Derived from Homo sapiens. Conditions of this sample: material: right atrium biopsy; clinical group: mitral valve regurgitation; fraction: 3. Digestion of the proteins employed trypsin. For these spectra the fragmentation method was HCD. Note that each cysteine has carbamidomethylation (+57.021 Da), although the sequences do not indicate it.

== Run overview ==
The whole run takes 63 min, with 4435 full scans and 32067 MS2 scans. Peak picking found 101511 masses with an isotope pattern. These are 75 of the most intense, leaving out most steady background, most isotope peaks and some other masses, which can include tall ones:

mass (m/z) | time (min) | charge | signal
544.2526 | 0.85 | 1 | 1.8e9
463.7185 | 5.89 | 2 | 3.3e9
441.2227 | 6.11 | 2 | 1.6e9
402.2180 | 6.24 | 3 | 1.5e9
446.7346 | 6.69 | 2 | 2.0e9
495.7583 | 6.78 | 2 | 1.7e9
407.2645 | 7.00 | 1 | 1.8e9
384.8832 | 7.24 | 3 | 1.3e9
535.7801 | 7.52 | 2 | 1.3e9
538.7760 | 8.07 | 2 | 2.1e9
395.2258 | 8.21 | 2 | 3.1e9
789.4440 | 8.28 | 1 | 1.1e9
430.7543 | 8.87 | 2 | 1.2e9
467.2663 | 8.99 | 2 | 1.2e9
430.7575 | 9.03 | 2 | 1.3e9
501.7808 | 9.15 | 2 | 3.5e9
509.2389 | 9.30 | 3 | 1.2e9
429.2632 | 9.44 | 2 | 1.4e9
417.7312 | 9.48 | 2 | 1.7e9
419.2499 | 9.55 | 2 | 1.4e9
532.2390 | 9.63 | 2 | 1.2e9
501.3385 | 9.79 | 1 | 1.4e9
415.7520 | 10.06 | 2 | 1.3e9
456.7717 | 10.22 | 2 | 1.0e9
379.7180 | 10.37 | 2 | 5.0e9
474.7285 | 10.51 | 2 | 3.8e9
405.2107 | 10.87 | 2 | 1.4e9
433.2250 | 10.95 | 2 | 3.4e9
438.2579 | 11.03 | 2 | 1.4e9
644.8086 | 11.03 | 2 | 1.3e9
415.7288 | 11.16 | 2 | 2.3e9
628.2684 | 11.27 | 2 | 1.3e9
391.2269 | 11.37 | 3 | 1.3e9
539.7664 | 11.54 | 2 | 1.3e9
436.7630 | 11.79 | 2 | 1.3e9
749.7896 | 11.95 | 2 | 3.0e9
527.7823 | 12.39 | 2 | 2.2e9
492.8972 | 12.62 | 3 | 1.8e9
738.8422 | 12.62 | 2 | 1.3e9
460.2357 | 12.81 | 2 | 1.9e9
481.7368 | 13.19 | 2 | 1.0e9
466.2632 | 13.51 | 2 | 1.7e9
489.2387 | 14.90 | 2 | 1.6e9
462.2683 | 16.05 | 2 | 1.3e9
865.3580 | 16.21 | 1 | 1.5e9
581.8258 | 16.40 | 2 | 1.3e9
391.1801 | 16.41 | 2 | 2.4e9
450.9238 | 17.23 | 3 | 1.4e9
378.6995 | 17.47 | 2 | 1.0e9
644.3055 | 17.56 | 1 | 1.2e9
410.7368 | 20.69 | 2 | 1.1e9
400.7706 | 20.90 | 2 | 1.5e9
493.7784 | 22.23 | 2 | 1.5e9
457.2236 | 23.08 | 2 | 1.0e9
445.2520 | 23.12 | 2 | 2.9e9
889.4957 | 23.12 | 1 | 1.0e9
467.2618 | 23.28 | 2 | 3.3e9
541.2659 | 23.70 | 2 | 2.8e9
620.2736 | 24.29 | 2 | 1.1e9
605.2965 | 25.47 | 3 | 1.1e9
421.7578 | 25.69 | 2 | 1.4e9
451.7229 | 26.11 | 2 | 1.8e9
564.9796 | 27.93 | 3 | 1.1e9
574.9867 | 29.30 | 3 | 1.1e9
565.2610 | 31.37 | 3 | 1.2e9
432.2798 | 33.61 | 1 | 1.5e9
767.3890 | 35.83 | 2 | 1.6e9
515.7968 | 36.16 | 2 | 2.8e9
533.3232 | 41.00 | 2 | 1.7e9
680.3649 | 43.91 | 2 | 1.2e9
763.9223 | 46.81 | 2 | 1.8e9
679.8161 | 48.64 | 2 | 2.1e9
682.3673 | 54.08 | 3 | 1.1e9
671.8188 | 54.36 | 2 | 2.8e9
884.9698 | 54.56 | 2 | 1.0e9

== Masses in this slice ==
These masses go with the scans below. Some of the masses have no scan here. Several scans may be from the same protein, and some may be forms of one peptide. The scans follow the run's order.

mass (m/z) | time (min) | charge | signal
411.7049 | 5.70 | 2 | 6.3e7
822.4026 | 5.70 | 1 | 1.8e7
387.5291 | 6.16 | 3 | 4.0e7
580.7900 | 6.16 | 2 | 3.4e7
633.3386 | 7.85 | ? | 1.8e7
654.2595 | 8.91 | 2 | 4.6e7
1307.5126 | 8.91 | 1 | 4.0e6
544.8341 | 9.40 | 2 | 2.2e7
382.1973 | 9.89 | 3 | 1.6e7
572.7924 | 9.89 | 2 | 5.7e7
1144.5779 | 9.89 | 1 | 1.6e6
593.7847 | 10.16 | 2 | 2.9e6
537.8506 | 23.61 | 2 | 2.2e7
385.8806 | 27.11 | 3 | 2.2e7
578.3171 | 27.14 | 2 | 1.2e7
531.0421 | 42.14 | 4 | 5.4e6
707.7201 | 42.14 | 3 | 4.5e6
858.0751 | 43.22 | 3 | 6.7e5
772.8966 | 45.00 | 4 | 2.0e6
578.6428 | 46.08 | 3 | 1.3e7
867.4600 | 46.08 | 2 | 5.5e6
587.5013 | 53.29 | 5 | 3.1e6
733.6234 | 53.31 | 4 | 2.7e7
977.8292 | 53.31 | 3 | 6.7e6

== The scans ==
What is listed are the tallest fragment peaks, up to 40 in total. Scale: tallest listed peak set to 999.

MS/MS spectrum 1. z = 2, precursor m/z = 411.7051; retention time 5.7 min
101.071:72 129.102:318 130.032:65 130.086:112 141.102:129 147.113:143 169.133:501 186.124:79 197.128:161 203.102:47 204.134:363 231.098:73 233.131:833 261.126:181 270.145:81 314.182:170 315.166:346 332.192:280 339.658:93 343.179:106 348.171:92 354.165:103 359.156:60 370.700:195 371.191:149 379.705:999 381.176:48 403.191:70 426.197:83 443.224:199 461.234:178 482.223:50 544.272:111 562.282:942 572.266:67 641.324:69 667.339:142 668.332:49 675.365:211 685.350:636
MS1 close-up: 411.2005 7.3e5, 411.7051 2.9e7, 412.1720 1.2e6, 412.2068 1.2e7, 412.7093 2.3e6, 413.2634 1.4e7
Peak annotations: 147.113 -> y1 +K, 204.134 -> y2 +G, 332.192 -> y3 +Q, 461.234 -> y4 +E, 562.282 -> y5 +T, 675.365 -> y6 +L, 261.126 -> b2 +M(+15.99)L, 129.102 -> y1-H2O, 130.086 -> y1-NH3, 186.124 -> y2-H2O, 314.182 -> y3-H2O, 315.166 -> y3-NH3, 443.224 -> y4-H2O, 544.272 -> y5-H2O, 197.128 -> b2-CH4SO, 233.131 -> a2, 379.705 -> prec-CH4SO(2+), 403.191 -> prec-NH3(2+), 203.102 -> int TE-CO, 231.098 -> int TE, 359.156 -> int TEQ, 101.071 -> imm(Q)
ID: M(+15.99)LTEQGK (confident, 99%)
Source protein: NAD(P) transhydrogenase, mitochondrial (NNT, Q13423)

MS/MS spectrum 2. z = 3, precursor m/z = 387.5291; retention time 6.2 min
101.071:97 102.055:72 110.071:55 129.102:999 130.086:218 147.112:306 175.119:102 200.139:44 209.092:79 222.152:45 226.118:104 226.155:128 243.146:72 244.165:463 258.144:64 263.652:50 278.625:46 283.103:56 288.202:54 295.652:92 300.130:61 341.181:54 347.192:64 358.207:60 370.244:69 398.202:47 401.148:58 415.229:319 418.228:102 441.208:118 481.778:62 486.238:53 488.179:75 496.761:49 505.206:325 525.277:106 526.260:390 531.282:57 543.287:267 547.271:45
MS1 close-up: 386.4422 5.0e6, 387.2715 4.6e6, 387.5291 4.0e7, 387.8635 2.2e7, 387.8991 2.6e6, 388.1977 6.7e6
Peak annotations: 147.112 -> y1 +K, 244.165 -> y2 +P, 358.207 -> y3 +N, 415.229 -> y4 +G, 543.287 -> y5 +Q, 243.146 -> b2 +NK, 505.206 -> b4 +M(+15.99)D, 129.102 -> y1-H2O, 130.086 -> y1-NH3, 226.155 -> y2-H2O, 341.181 -> y3-NH3, 398.202 -> y4-NH3, 526.260 -> y5-NH3, 226.118 -> b2-NH3, 441.208 -> b4-CH4SO, 488.179 -> b4-NH3, 300.130 -> int QGN, 101.071 -> imm(Q)
ID: NKM(+15.99)DIQGNPK (confident, 99%)
Source protein: Myosin-binding protein H-like (MYBPHL, A2RUH7)

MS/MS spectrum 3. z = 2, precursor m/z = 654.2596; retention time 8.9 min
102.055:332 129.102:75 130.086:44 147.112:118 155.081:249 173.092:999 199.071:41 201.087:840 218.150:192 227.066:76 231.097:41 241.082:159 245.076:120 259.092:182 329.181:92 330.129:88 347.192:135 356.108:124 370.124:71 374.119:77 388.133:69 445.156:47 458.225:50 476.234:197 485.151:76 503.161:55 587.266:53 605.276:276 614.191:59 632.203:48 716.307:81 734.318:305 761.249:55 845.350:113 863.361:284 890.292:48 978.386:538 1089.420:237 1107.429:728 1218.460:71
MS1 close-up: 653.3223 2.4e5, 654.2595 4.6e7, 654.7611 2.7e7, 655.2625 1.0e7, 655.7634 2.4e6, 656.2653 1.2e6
Peak annotations: 147.112 -> y1 +K, 218.150 -> y2 +A, 347.192 -> y3 +E, 476.234 -> y4 +E, 605.276 -> y5 +E, 734.318 -> y6 +E, 863.361 -> y7 +E, 978.386 -> y8 +D, 1107.429 -> y9 +E, 201.087 -> b2 +AE, 330.129 -> b3 +E, 445.156 -> b4 +D, 129.102 -> y1-H2O, 130.086 -> y1-NH3, 329.181 -> y3-H2O, 458.225 -> y4-H2O, 587.266 -> y5-H2O, 716.307 -> y6-H2O, 845.350 -> y7-H2O, 1089.420 -> y9-H2O, 1218.460 -> y10-H2O, 173.092 -> a2, 227.066 -> int ED-H2O, 231.097 -> int EE-CO, 241.082 -> int EE-H2O, 245.076 -> int ED, 259.092 -> int EE, 356.108 -> int EED-H2O, 370.124 -> int EEE-H2O, 374.119 -> int EED, 388.133 -> int EEE, 503.161 -> int EEDE, 102.055 -> imm(E)
ID: AEEDEEEEEAK (confident, 99%)
Source protein: Troponin T, cardiac muscle (TNNT2, P45379)

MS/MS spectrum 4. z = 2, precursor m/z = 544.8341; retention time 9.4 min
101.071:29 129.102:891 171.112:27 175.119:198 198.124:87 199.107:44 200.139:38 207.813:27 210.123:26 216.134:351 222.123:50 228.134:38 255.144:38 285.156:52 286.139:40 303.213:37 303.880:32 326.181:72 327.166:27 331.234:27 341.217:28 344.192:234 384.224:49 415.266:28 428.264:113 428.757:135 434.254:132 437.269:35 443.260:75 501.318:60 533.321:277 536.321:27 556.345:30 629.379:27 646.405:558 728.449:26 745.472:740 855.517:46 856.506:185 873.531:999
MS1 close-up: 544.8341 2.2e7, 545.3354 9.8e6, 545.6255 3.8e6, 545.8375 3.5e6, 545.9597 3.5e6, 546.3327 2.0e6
Peak annotations: 175.119 -> y1 +R, 303.213 -> y2 +K, 434.254 -> y3 +M, 533.321 -> y4 +V, 646.405 -> y5 +I, 745.472 -> y6 +V, 873.531 -> y7 +Q, 437.269 -> y7(2+), 501.318 -> y8(2+) +K, 216.134 -> b2 +SK, 344.192 -> b3 +Q, 443.260 -> b4 +V, 556.345 -> b5 +I, 629.379 -> y5-NH3, 728.449 -> y6-NH3, 856.506 -> y7-NH3, 428.757 -> y7-NH3(2+), 198.124 -> b2-H2O, 199.107 -> b2-NH3, 326.181 -> b3-H2O, 327.166 -> b3-NH3, 415.266 -> a4, 536.321 -> prec-NH3(2+), 200.139 -> int QV-CO, 228.134 -> int QV, 341.217 -> int QVI, 101.071 -> imm(Q)
ID: SKQVIVMKR (confident, 99%)
Source protein: NAD(P) transhydrogenase, mitochondrial (NNT, Q13423)

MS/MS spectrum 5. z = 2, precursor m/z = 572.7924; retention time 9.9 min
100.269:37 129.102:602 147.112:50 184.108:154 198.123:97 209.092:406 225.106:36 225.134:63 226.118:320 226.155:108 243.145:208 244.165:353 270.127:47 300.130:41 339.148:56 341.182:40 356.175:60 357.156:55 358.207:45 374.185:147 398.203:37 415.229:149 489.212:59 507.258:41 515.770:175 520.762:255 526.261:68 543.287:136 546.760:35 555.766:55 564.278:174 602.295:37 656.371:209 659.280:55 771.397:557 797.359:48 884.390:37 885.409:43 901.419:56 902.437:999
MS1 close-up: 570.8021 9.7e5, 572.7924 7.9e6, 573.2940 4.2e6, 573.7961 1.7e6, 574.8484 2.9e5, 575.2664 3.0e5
Compared with scan 2, this peptide measures about 16.00 Da lighter. Shared peaks include scan 2's b2, y1, y2, y3, y4 and y5. Moved by the same mass: scan 2's b4 to 489.212.
Peak annotations: 147.112 -> y1 +K, 244.165 -> y2 +P, 358.207 -> y3 +N, 415.229 -> y4 +G, 543.287 -> y5 +Q, 656.371 -> y6 +I, 771.397 -> y7 +D, 902.437 -> y8 +M, 515.770 -> y9(2+) +K, 243.145 -> b2 +NK, 374.185 -> b3 +M, 489.212 -> b4 +D, 602.295 -> b5 +I, 901.419 -> b8 +QGN, 129.102 -> y1-H2O, 226.155 -> y2-H2O, 341.182 -> y3-NH3, 398.203 -> y4-NH3, 526.261 -> y5-NH3, 885.409 -> y8-NH3, 507.258 -> y9-NH3(2+), 225.134 -> b2-H2O, 226.118 -> b2-NH3, 356.175 -> b3-H2O, 357.156 -> b3-NH3, 884.390 -> b8-NH3, 564.278 -> prec-NH3(2+), 300.130 -> int QGN
ID: NKMDIQGNPK (confident, 99%)
Source protein: Myosin-binding protein H-like (MYBPHL, A2RUH7)

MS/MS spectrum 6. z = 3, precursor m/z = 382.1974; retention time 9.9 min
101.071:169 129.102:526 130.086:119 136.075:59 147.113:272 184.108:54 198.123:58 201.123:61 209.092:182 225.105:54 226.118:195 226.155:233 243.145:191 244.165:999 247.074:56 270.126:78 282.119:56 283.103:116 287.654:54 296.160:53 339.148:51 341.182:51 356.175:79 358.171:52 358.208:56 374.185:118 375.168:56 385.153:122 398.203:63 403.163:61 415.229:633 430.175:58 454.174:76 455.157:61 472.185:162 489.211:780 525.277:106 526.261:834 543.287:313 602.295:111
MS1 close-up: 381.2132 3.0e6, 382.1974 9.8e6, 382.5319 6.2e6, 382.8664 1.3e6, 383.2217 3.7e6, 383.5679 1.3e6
Same neutral mass as scan 5, at another charge and at about the same time. The peaks in common include that scan's b3, b4, b5, y1, y2, y3, y4 and y5.
Peak annotations: 147.113 -> y1 +K, 244.165 -> y2 +P, 358.208 -> y3 +N, 415.229 -> y4 +G, 543.287 -> y5 +Q, 243.145 -> b2 +NK, 374.185 -> b3 +M, 489.211 -> b4 +D, 602.295 -> b5 +I, 129.102 -> y1-H2O, 130.086 -> y1-NH3, 226.155 -> y2-H2O, 341.182 -> y3-NH3, 398.203 -> y4-NH3, 526.261 -> y5-NH3, 226.118 -> b2-NH3, 356.175 -> b3-H2O, 472.185 -> b4-NH3, 247.074 -> int MD, 375.168 -> int KMD, 101.071 -> imm(Q)
ID: NKMDIQGNPK (confident, 99%)
Source protein: Myosin-binding protein H-like (MYBPHL, A2RUH7)

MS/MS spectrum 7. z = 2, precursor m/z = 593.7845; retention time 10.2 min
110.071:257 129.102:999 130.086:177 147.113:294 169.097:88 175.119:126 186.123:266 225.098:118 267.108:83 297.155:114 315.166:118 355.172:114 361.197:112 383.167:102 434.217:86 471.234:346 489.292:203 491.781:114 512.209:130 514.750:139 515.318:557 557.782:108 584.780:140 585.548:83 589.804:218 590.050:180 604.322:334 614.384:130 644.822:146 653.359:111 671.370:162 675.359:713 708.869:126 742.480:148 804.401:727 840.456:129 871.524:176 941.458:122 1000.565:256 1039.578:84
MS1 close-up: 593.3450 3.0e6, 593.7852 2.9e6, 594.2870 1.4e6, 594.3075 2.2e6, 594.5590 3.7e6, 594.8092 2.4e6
Peak annotations: 175.119 -> y1 +R, 434.217 -> y3 +VC, 604.322 -> y5 +GI, 675.359 -> y6 +A, 804.401 -> y7 +E, 941.458 -> y8 +H, 471.234 -> y8(2+), 514.750 -> y9(2+) +S, 383.167 -> b4, 512.209 -> b5 +E, 355.172 -> a4, 584.780 -> prec-H2O(2+), 110.071 -> imm(H)
ID: GTSHEAGIVCR (confident, 99%)
Source protein: Cholesteryl ester transfer protein (CETP, P11597)

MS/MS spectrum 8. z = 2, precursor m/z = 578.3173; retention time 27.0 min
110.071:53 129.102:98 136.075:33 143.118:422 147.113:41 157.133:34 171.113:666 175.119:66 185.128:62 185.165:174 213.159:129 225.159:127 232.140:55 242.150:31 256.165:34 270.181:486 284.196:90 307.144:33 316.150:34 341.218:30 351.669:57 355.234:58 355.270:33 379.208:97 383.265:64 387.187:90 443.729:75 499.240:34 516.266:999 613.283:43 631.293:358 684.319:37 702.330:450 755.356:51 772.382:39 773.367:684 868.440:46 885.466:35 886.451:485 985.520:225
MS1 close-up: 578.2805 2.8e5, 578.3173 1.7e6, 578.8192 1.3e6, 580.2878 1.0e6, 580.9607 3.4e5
Peak annotations: 175.119 -> y1 +R, 232.140 -> y2 +G, 379.208 -> y3 +F, 516.266 -> y4 +H, 631.293 -> y5 +N(+0.98), 316.150 -> y5(2+), 702.330 -> y6 +A, 351.669 -> y6(2+), 773.367 -> y7 +A, 387.187 -> y7(2+), 886.451 -> y8 +L, 443.729 -> y8(2+), 985.520 -> y9 +V, 171.113 -> b2 +AV, 270.181 -> b3 +V, 383.265 -> b4 +L, 499.240 -> y4-NH3, 143.118 -> a2, 355.270 -> a4, 157.133 -> int LA-CO, 185.128 -> int LA, 185.165 -> int VL-CO, 213.159 -> int VL, 256.165 -> int LAA, 284.196 -> int VLA, 355.234 -> int VLAA, 110.071 -> imm(H)
ID: AVVLAAN(+0.98)HFGR (confident, 99%)
Source protein: NAD(P) transhydrogenase, mitochondrial (NNT, Q13423)

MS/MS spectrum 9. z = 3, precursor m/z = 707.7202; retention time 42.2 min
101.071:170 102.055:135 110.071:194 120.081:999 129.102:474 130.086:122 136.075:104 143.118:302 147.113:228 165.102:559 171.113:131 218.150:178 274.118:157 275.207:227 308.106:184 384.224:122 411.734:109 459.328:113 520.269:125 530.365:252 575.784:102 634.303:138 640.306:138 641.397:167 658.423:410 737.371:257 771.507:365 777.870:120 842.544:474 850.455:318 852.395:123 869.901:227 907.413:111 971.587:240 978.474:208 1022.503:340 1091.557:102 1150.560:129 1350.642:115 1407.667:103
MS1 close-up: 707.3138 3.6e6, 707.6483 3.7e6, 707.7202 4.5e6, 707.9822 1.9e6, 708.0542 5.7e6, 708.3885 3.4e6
Peak annotations: 147.113 -> y1 +K, 275.207 -> y2 +K, 459.328 -> y4 +AI, 530.365 -> y5 +A, 658.423 -> y6 +Q, 771.507 -> y7 +I, 842.544 -> y8 +A, 971.587 -> y9 +E, 171.113 -> b2 +AV, 737.371 -> b7, 850.455 -> b8 +L, 1022.503 -> b10 +GD, 1150.560 -> b11 +Q, 575.784 -> b11(2+), 640.306 -> b12(2+) +E, 1350.642 -> b13 +A, 129.102 -> y1-H2O, 130.086 -> y1-NH3, 641.397 -> y6-NH3, 143.118 -> a2, 384.224 -> int AIQA, 101.071 -> imm(Q), 102.055 -> imm(E), 110.071 -> imm(H), 120.081 -> imm(F)
ID: AVGPHQFLGDQEAIQAAIKK (confident, 99%)
Source protein: Bisphosphoglycerate mutase (BPGM, P07738)

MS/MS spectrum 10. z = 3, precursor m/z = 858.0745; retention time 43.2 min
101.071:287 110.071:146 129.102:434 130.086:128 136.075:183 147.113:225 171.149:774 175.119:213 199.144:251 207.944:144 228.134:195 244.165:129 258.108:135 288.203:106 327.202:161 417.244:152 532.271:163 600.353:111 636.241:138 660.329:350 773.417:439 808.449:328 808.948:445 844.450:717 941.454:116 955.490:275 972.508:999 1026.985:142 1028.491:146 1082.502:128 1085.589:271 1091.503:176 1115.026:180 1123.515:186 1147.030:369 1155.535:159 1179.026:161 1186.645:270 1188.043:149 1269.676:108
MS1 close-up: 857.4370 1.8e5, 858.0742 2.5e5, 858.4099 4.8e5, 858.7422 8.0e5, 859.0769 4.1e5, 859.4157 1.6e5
Peak annotations: 175.119 -> y1 +R, 288.203 -> y2 +L, 417.244 -> y3 +E, 532.271 -> y4 +D, 660.329 -> y5 +Q, 773.417 -> y6 +L, 844.450 -> y7 +A, 972.508 -> y8 +Q, 1085.589 -> y9 +I, 1186.645 -> y10 +T, 1123.515 -> y18(2+), 199.144 -> b2 +VV, 327.202 -> b3 +Q, 955.490 -> y8-NH3, 1269.676 -> y11-CH4SO, 1091.503 -> y18-CH4SO(2+), 1179.026 -> y19-NH3(2+), 171.149 -> a2, 228.134 -> int VQ, 258.108 -> int QE, 101.071 -> imm(Q), 110.071 -> imm(H)
ID: VVQEENQHM(+15.99)QM(+15.99)TIQALQDELR (confident, 99%)
Source protein: ELKS/Rab6-interacting/CAST family member 1 (ERC1, Q8IUD2)

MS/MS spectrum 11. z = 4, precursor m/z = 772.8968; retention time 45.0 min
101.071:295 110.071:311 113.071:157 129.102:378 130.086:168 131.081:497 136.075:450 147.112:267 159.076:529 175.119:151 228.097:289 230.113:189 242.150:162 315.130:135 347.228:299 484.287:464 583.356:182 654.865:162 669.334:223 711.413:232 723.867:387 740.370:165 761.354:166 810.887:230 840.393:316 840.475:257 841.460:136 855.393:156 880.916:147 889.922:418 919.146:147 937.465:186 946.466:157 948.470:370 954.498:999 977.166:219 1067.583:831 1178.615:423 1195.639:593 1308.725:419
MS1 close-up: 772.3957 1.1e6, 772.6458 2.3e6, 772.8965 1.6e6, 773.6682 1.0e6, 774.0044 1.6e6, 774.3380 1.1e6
Peak annotations: 147.112 -> y1 +K, 954.498 -> y8, 1067.583 -> y9 +L, 1195.639 -> y10 +Q, 1308.725 -> y11 +I, 654.865 -> y11(2+), 129.102 -> y1-H2O, 130.086 -> y1-NH3, 937.465 -> y8-NH3, 1178.615 -> y10-NH3, 101.071 -> imm(Q), 110.071 -> imm(H)
ID: LMDHVGTEPSIKEDQ(+0.98)VIQLM(+15.99)NAIFSKK (tentative, 55%) / LMDHVGTEPSIKEDQVIQLM(+15.99)NAIFSKK isolated at M+1 (doubtful, 5%)
Either deamidation, or the instrument picked a heavier isotope.
Source protein: Dolichyl-diphosphooligosaccharide--protein glycosyltransferase subunit 2 (RPN2, P04844), if the peptide is right

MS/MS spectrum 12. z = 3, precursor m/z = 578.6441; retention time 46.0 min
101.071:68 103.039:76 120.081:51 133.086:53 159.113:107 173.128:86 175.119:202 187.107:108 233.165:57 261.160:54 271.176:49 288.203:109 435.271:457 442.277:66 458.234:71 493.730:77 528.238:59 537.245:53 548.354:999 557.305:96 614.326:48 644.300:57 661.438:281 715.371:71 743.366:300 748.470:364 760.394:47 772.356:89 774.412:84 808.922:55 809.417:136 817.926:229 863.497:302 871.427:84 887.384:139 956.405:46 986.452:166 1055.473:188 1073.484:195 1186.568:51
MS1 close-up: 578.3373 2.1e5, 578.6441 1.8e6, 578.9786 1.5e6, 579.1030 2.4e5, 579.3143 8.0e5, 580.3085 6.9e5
Peak annotations: 175.119 -> y1 +R, 288.203 -> y2 +I, 435.271 -> y3 +F, 548.354 -> y4 +L, 661.438 -> y5 +I, 748.470 -> y6 +S, 863.497 -> y7 +D, 774.412 -> y13(2+), 817.926 -> y14(2+) +S, 187.107 -> b2 +VS, 442.277 -> b4 +VR, 557.305 -> b5 +N(+0.98), 614.326 -> b6 +G, 743.366 -> b7 +E, 871.427 -> b8 +Q, 986.452 -> b9 +D, 493.730 -> b9(2+), 1073.484 -> b10 +S, 537.245 -> b10(2+), 1186.568 -> b11 +I, 271.176 -> y2-NH3, 808.922 -> y14-H2O(2+), 809.417 -> y14-NH3(2+), 1055.473 -> b10-H2O, 528.238 -> b10-H2O(2+), 159.113 -> a2, 715.371 -> a7, 233.165 -> int LF-CO, 261.160 -> int LF, 458.234 -> int SVRN(+0.98), 101.071 -> imm(Q), 120.081 -> imm(F)
ID: VSVRN(+0.98)GEQDSILFIR (confident, 98%)
Source protein: Myosin-binding protein H-like (MYBPHL, A2RUH7)

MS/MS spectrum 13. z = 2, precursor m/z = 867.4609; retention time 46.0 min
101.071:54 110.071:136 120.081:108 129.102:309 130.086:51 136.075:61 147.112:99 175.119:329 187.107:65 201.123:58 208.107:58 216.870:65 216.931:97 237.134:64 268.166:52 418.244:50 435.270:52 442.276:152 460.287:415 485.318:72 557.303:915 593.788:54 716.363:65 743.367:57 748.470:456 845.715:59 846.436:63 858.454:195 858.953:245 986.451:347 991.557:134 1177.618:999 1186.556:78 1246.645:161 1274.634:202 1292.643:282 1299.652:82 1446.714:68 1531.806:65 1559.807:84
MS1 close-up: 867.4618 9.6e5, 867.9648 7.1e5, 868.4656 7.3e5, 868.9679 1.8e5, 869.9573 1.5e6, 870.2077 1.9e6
Same neutral mass as scan 12, at another charge and at about the same time. The peaks in common include that scan's b2, b4, b5, b7, b9, y1, y3 and y6.
Peak annotations: 175.119 -> y1 +R, 435.270 -> y3 +FI, 748.470 -> y6 +SIL, 991.557 -> y8 +QD, 1177.618 -> y10 +GE, 1292.643 -> y11 +N(+0.98), 187.107 -> b2 +VS, 442.276 -> b4 +VR, 557.303 -> b5 +N(+0.98), 743.367 -> b7 +GE, 986.451 -> b9 +QD, 593.788 -> b11(2+) +SI, 1299.652 -> b12 +L, 1446.714 -> b13 +F, 1559.807 -> b14 +I, 418.244 -> y3-NH3, 1274.634 -> y11-H2O, 716.363 -> y12-NH3(2+), 268.166 -> b3-H2O, 1531.806 -> a14, 858.454 -> prec-H2O(2+), 858.953 -> prec-NH3(2+), 201.123 -> int SI, 101.071 -> imm(Q), 120.081 -> imm(F)
ID: VSVRN(+0.98)GEQDSILFIR (confident, 99%)
Source protein: Myosin-binding protein H-like (MYBPHL, A2RUH7)

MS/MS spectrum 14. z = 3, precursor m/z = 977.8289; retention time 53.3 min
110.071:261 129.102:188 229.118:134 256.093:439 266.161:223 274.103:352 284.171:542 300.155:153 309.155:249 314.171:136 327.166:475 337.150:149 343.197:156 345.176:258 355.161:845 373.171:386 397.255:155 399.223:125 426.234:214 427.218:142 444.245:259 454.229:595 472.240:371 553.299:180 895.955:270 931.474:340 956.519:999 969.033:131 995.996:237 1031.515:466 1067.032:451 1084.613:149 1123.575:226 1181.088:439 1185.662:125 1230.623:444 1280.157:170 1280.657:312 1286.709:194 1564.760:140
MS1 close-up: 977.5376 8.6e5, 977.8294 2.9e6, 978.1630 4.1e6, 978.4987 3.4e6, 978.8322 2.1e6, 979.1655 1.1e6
Peak annotations: 284.171 -> y2 +HK, 397.255 -> y3 +I, 956.519 -> y8, 1084.613 -> y9 +K, 1185.662 -> y10 +T, 1286.709 -> y11 +T, 895.955 -> y16(2+), 931.474 -> y17(2+) +A, 995.996 -> y18(2+) +E, 1031.515 -> y19(2+) +A, 1067.032 -> y20(2+) +A, 1123.575 -> y21(2+) +L, 1181.088 -> y22(2+) +D, 1230.623 -> y23(2+) +V, 1280.157 -> y24(2+) +V, 274.103 -> b3 +EGS, 373.171 -> b4 +V, 472.240 -> b5 +V, 129.102 -> y1-H2O, 266.161 -> y2-H2O, 256.093 -> b3-H2O, 355.161 -> b4-H2O, 454.229 -> b5-H2O, 553.299 -> b6-H2O, 345.176 -> a4, 444.245 -> a5, 229.118 -> int DL, 300.155 -> int DLA, 314.171 -> int VVD, 343.197 -> int GSVV, 399.223 -> int VDLA, 110.071 -> imm(H), 1280.657 -> y24(2+) iso1
ID: EGSVVVDLAAEAGGNFETTKPGELYIHK (confident, 99%)
Source protein: NAD(P) transhydrogenase, mitochondrial (NNT, Q13423)

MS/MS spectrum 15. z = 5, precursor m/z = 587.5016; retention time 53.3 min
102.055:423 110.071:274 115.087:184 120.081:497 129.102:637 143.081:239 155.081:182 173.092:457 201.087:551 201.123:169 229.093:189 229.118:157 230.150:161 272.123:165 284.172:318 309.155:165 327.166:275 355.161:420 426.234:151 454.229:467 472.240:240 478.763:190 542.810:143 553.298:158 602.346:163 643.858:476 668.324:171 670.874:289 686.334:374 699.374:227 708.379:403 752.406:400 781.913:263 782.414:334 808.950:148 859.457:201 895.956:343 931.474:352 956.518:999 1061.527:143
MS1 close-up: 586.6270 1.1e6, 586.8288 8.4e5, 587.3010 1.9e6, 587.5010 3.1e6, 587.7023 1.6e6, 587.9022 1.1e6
Peak annotations: 284.172 -> y2 +HK, 956.518 -> y8, 478.763 -> y8(2+), 542.810 -> y9(2+) +K, 643.858 -> y11(2+) +TT, 708.379 -> y12(2+) +E, 781.913 -> y13(2+) +F, 895.956 -> y16(2+) +GGN, 931.474 -> y17(2+) +A, 472.240 -> b5, 686.334 -> b7 +VD, 129.102 -> y1-H2O, 699.374 -> y12-H2O(2+), 355.161 -> b4-H2O, 454.229 -> b5-H2O, 553.298 -> b6-H2O, 668.324 -> b7-H2O, 102.055 -> a1, 115.087 -> int AA-CO, 143.081 -> int AA, 155.081 -> int PG, 173.092 -> int AE-CO, 201.087 -> int AE, 201.123 -> int DL-CO, 229.093 -> int GGN, 229.118 -> int DL, 230.150 -> int TK, 272.123 -> int AAE, 110.071 -> imm(H), 120.081 -> imm(F), 782.414 -> y13(2+) iso1
ID: EGSVVVDLAAEAGGNFETTKPGELYIHK isolated at M+2 (fairly confident, 90%)
Source protein: NAD(P) transhydrogenase, mitochondrial (NNT, Q13423)

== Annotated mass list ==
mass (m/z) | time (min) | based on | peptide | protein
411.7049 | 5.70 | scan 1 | M(+15.99)LTEQGK | NNT
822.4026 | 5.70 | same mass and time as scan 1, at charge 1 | M(+15.99)LTEQGK | NNT
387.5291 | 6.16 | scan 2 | NKM(+15.99)DIQGNPK | MYBPHL
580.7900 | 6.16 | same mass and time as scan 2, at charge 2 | NKM(+15.99)DIQGNPK | MYBPHL
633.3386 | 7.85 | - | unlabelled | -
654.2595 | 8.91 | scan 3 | AEEDEEEEEAK | TNNT2
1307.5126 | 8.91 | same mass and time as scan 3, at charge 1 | AEEDEEEEEAK | TNNT2
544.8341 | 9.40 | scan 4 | SKQVIVMKR | NNT
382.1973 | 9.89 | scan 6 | NKMDIQGNPK | MYBPHL
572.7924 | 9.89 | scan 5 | NKMDIQGNPK | MYBPHL
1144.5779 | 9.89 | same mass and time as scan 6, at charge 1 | NKMDIQGNPK | MYBPHL
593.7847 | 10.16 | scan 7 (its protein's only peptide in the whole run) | GTSHEAGIVCR | CETP (rests on one peptide)
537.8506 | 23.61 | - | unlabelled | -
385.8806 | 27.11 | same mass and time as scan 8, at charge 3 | AVVLAAN(+0.98)HFGR | NNT
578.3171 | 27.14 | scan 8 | AVVLAAN(+0.98)HFGR | NNT
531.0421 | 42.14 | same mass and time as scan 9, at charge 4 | AVGPHQFLGDQEAIQAAIKK | BPGM
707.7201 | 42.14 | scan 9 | AVGPHQFLGDQEAIQAAIKK | BPGM
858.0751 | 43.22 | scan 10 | VVQEENQHM(+15.99)QM(+15.99)TIQALQDELR | ERC1
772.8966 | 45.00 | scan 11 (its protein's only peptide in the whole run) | LMDHVGTEPSIKEDQ(+0.98)VIQLM(+15.99)NAIFSKK (uncertain) | RPN2, if the peptide is right (rests on one peptide)
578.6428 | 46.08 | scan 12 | VSVRN(+0.98)GEQDSILFIR | MYBPHL
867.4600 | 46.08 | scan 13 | VSVRN(+0.98)GEQDSILFIR | MYBPHL
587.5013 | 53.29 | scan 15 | EGSVVVDLAAEAGGNFETTKPGELYIHK isolated at M+2 | NNT
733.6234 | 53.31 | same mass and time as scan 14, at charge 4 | EGSVVVDLAAEAGGNFETTKPGELYIHK | NNT
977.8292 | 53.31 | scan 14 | EGSVVVDLAAEAGGNFETTKPGELYIHK | NNT

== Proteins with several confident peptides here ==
- Scans 1, 4, 8, 14 and 15: 4 peptides of NAD(P) transhydrogenase, mitochondrial (NNT, Q13423). These scans cover residues 203-213, 339-366, 950-956 and 1035-1043 of its 1086 residues.
- Scans 2, 5, 6, 12 and 13: 2 peptides of Myosin-binding protein H-like (MYBPHL, A2RUH7). These scans cover residues 99-113 and 297-306 of its 354 residues.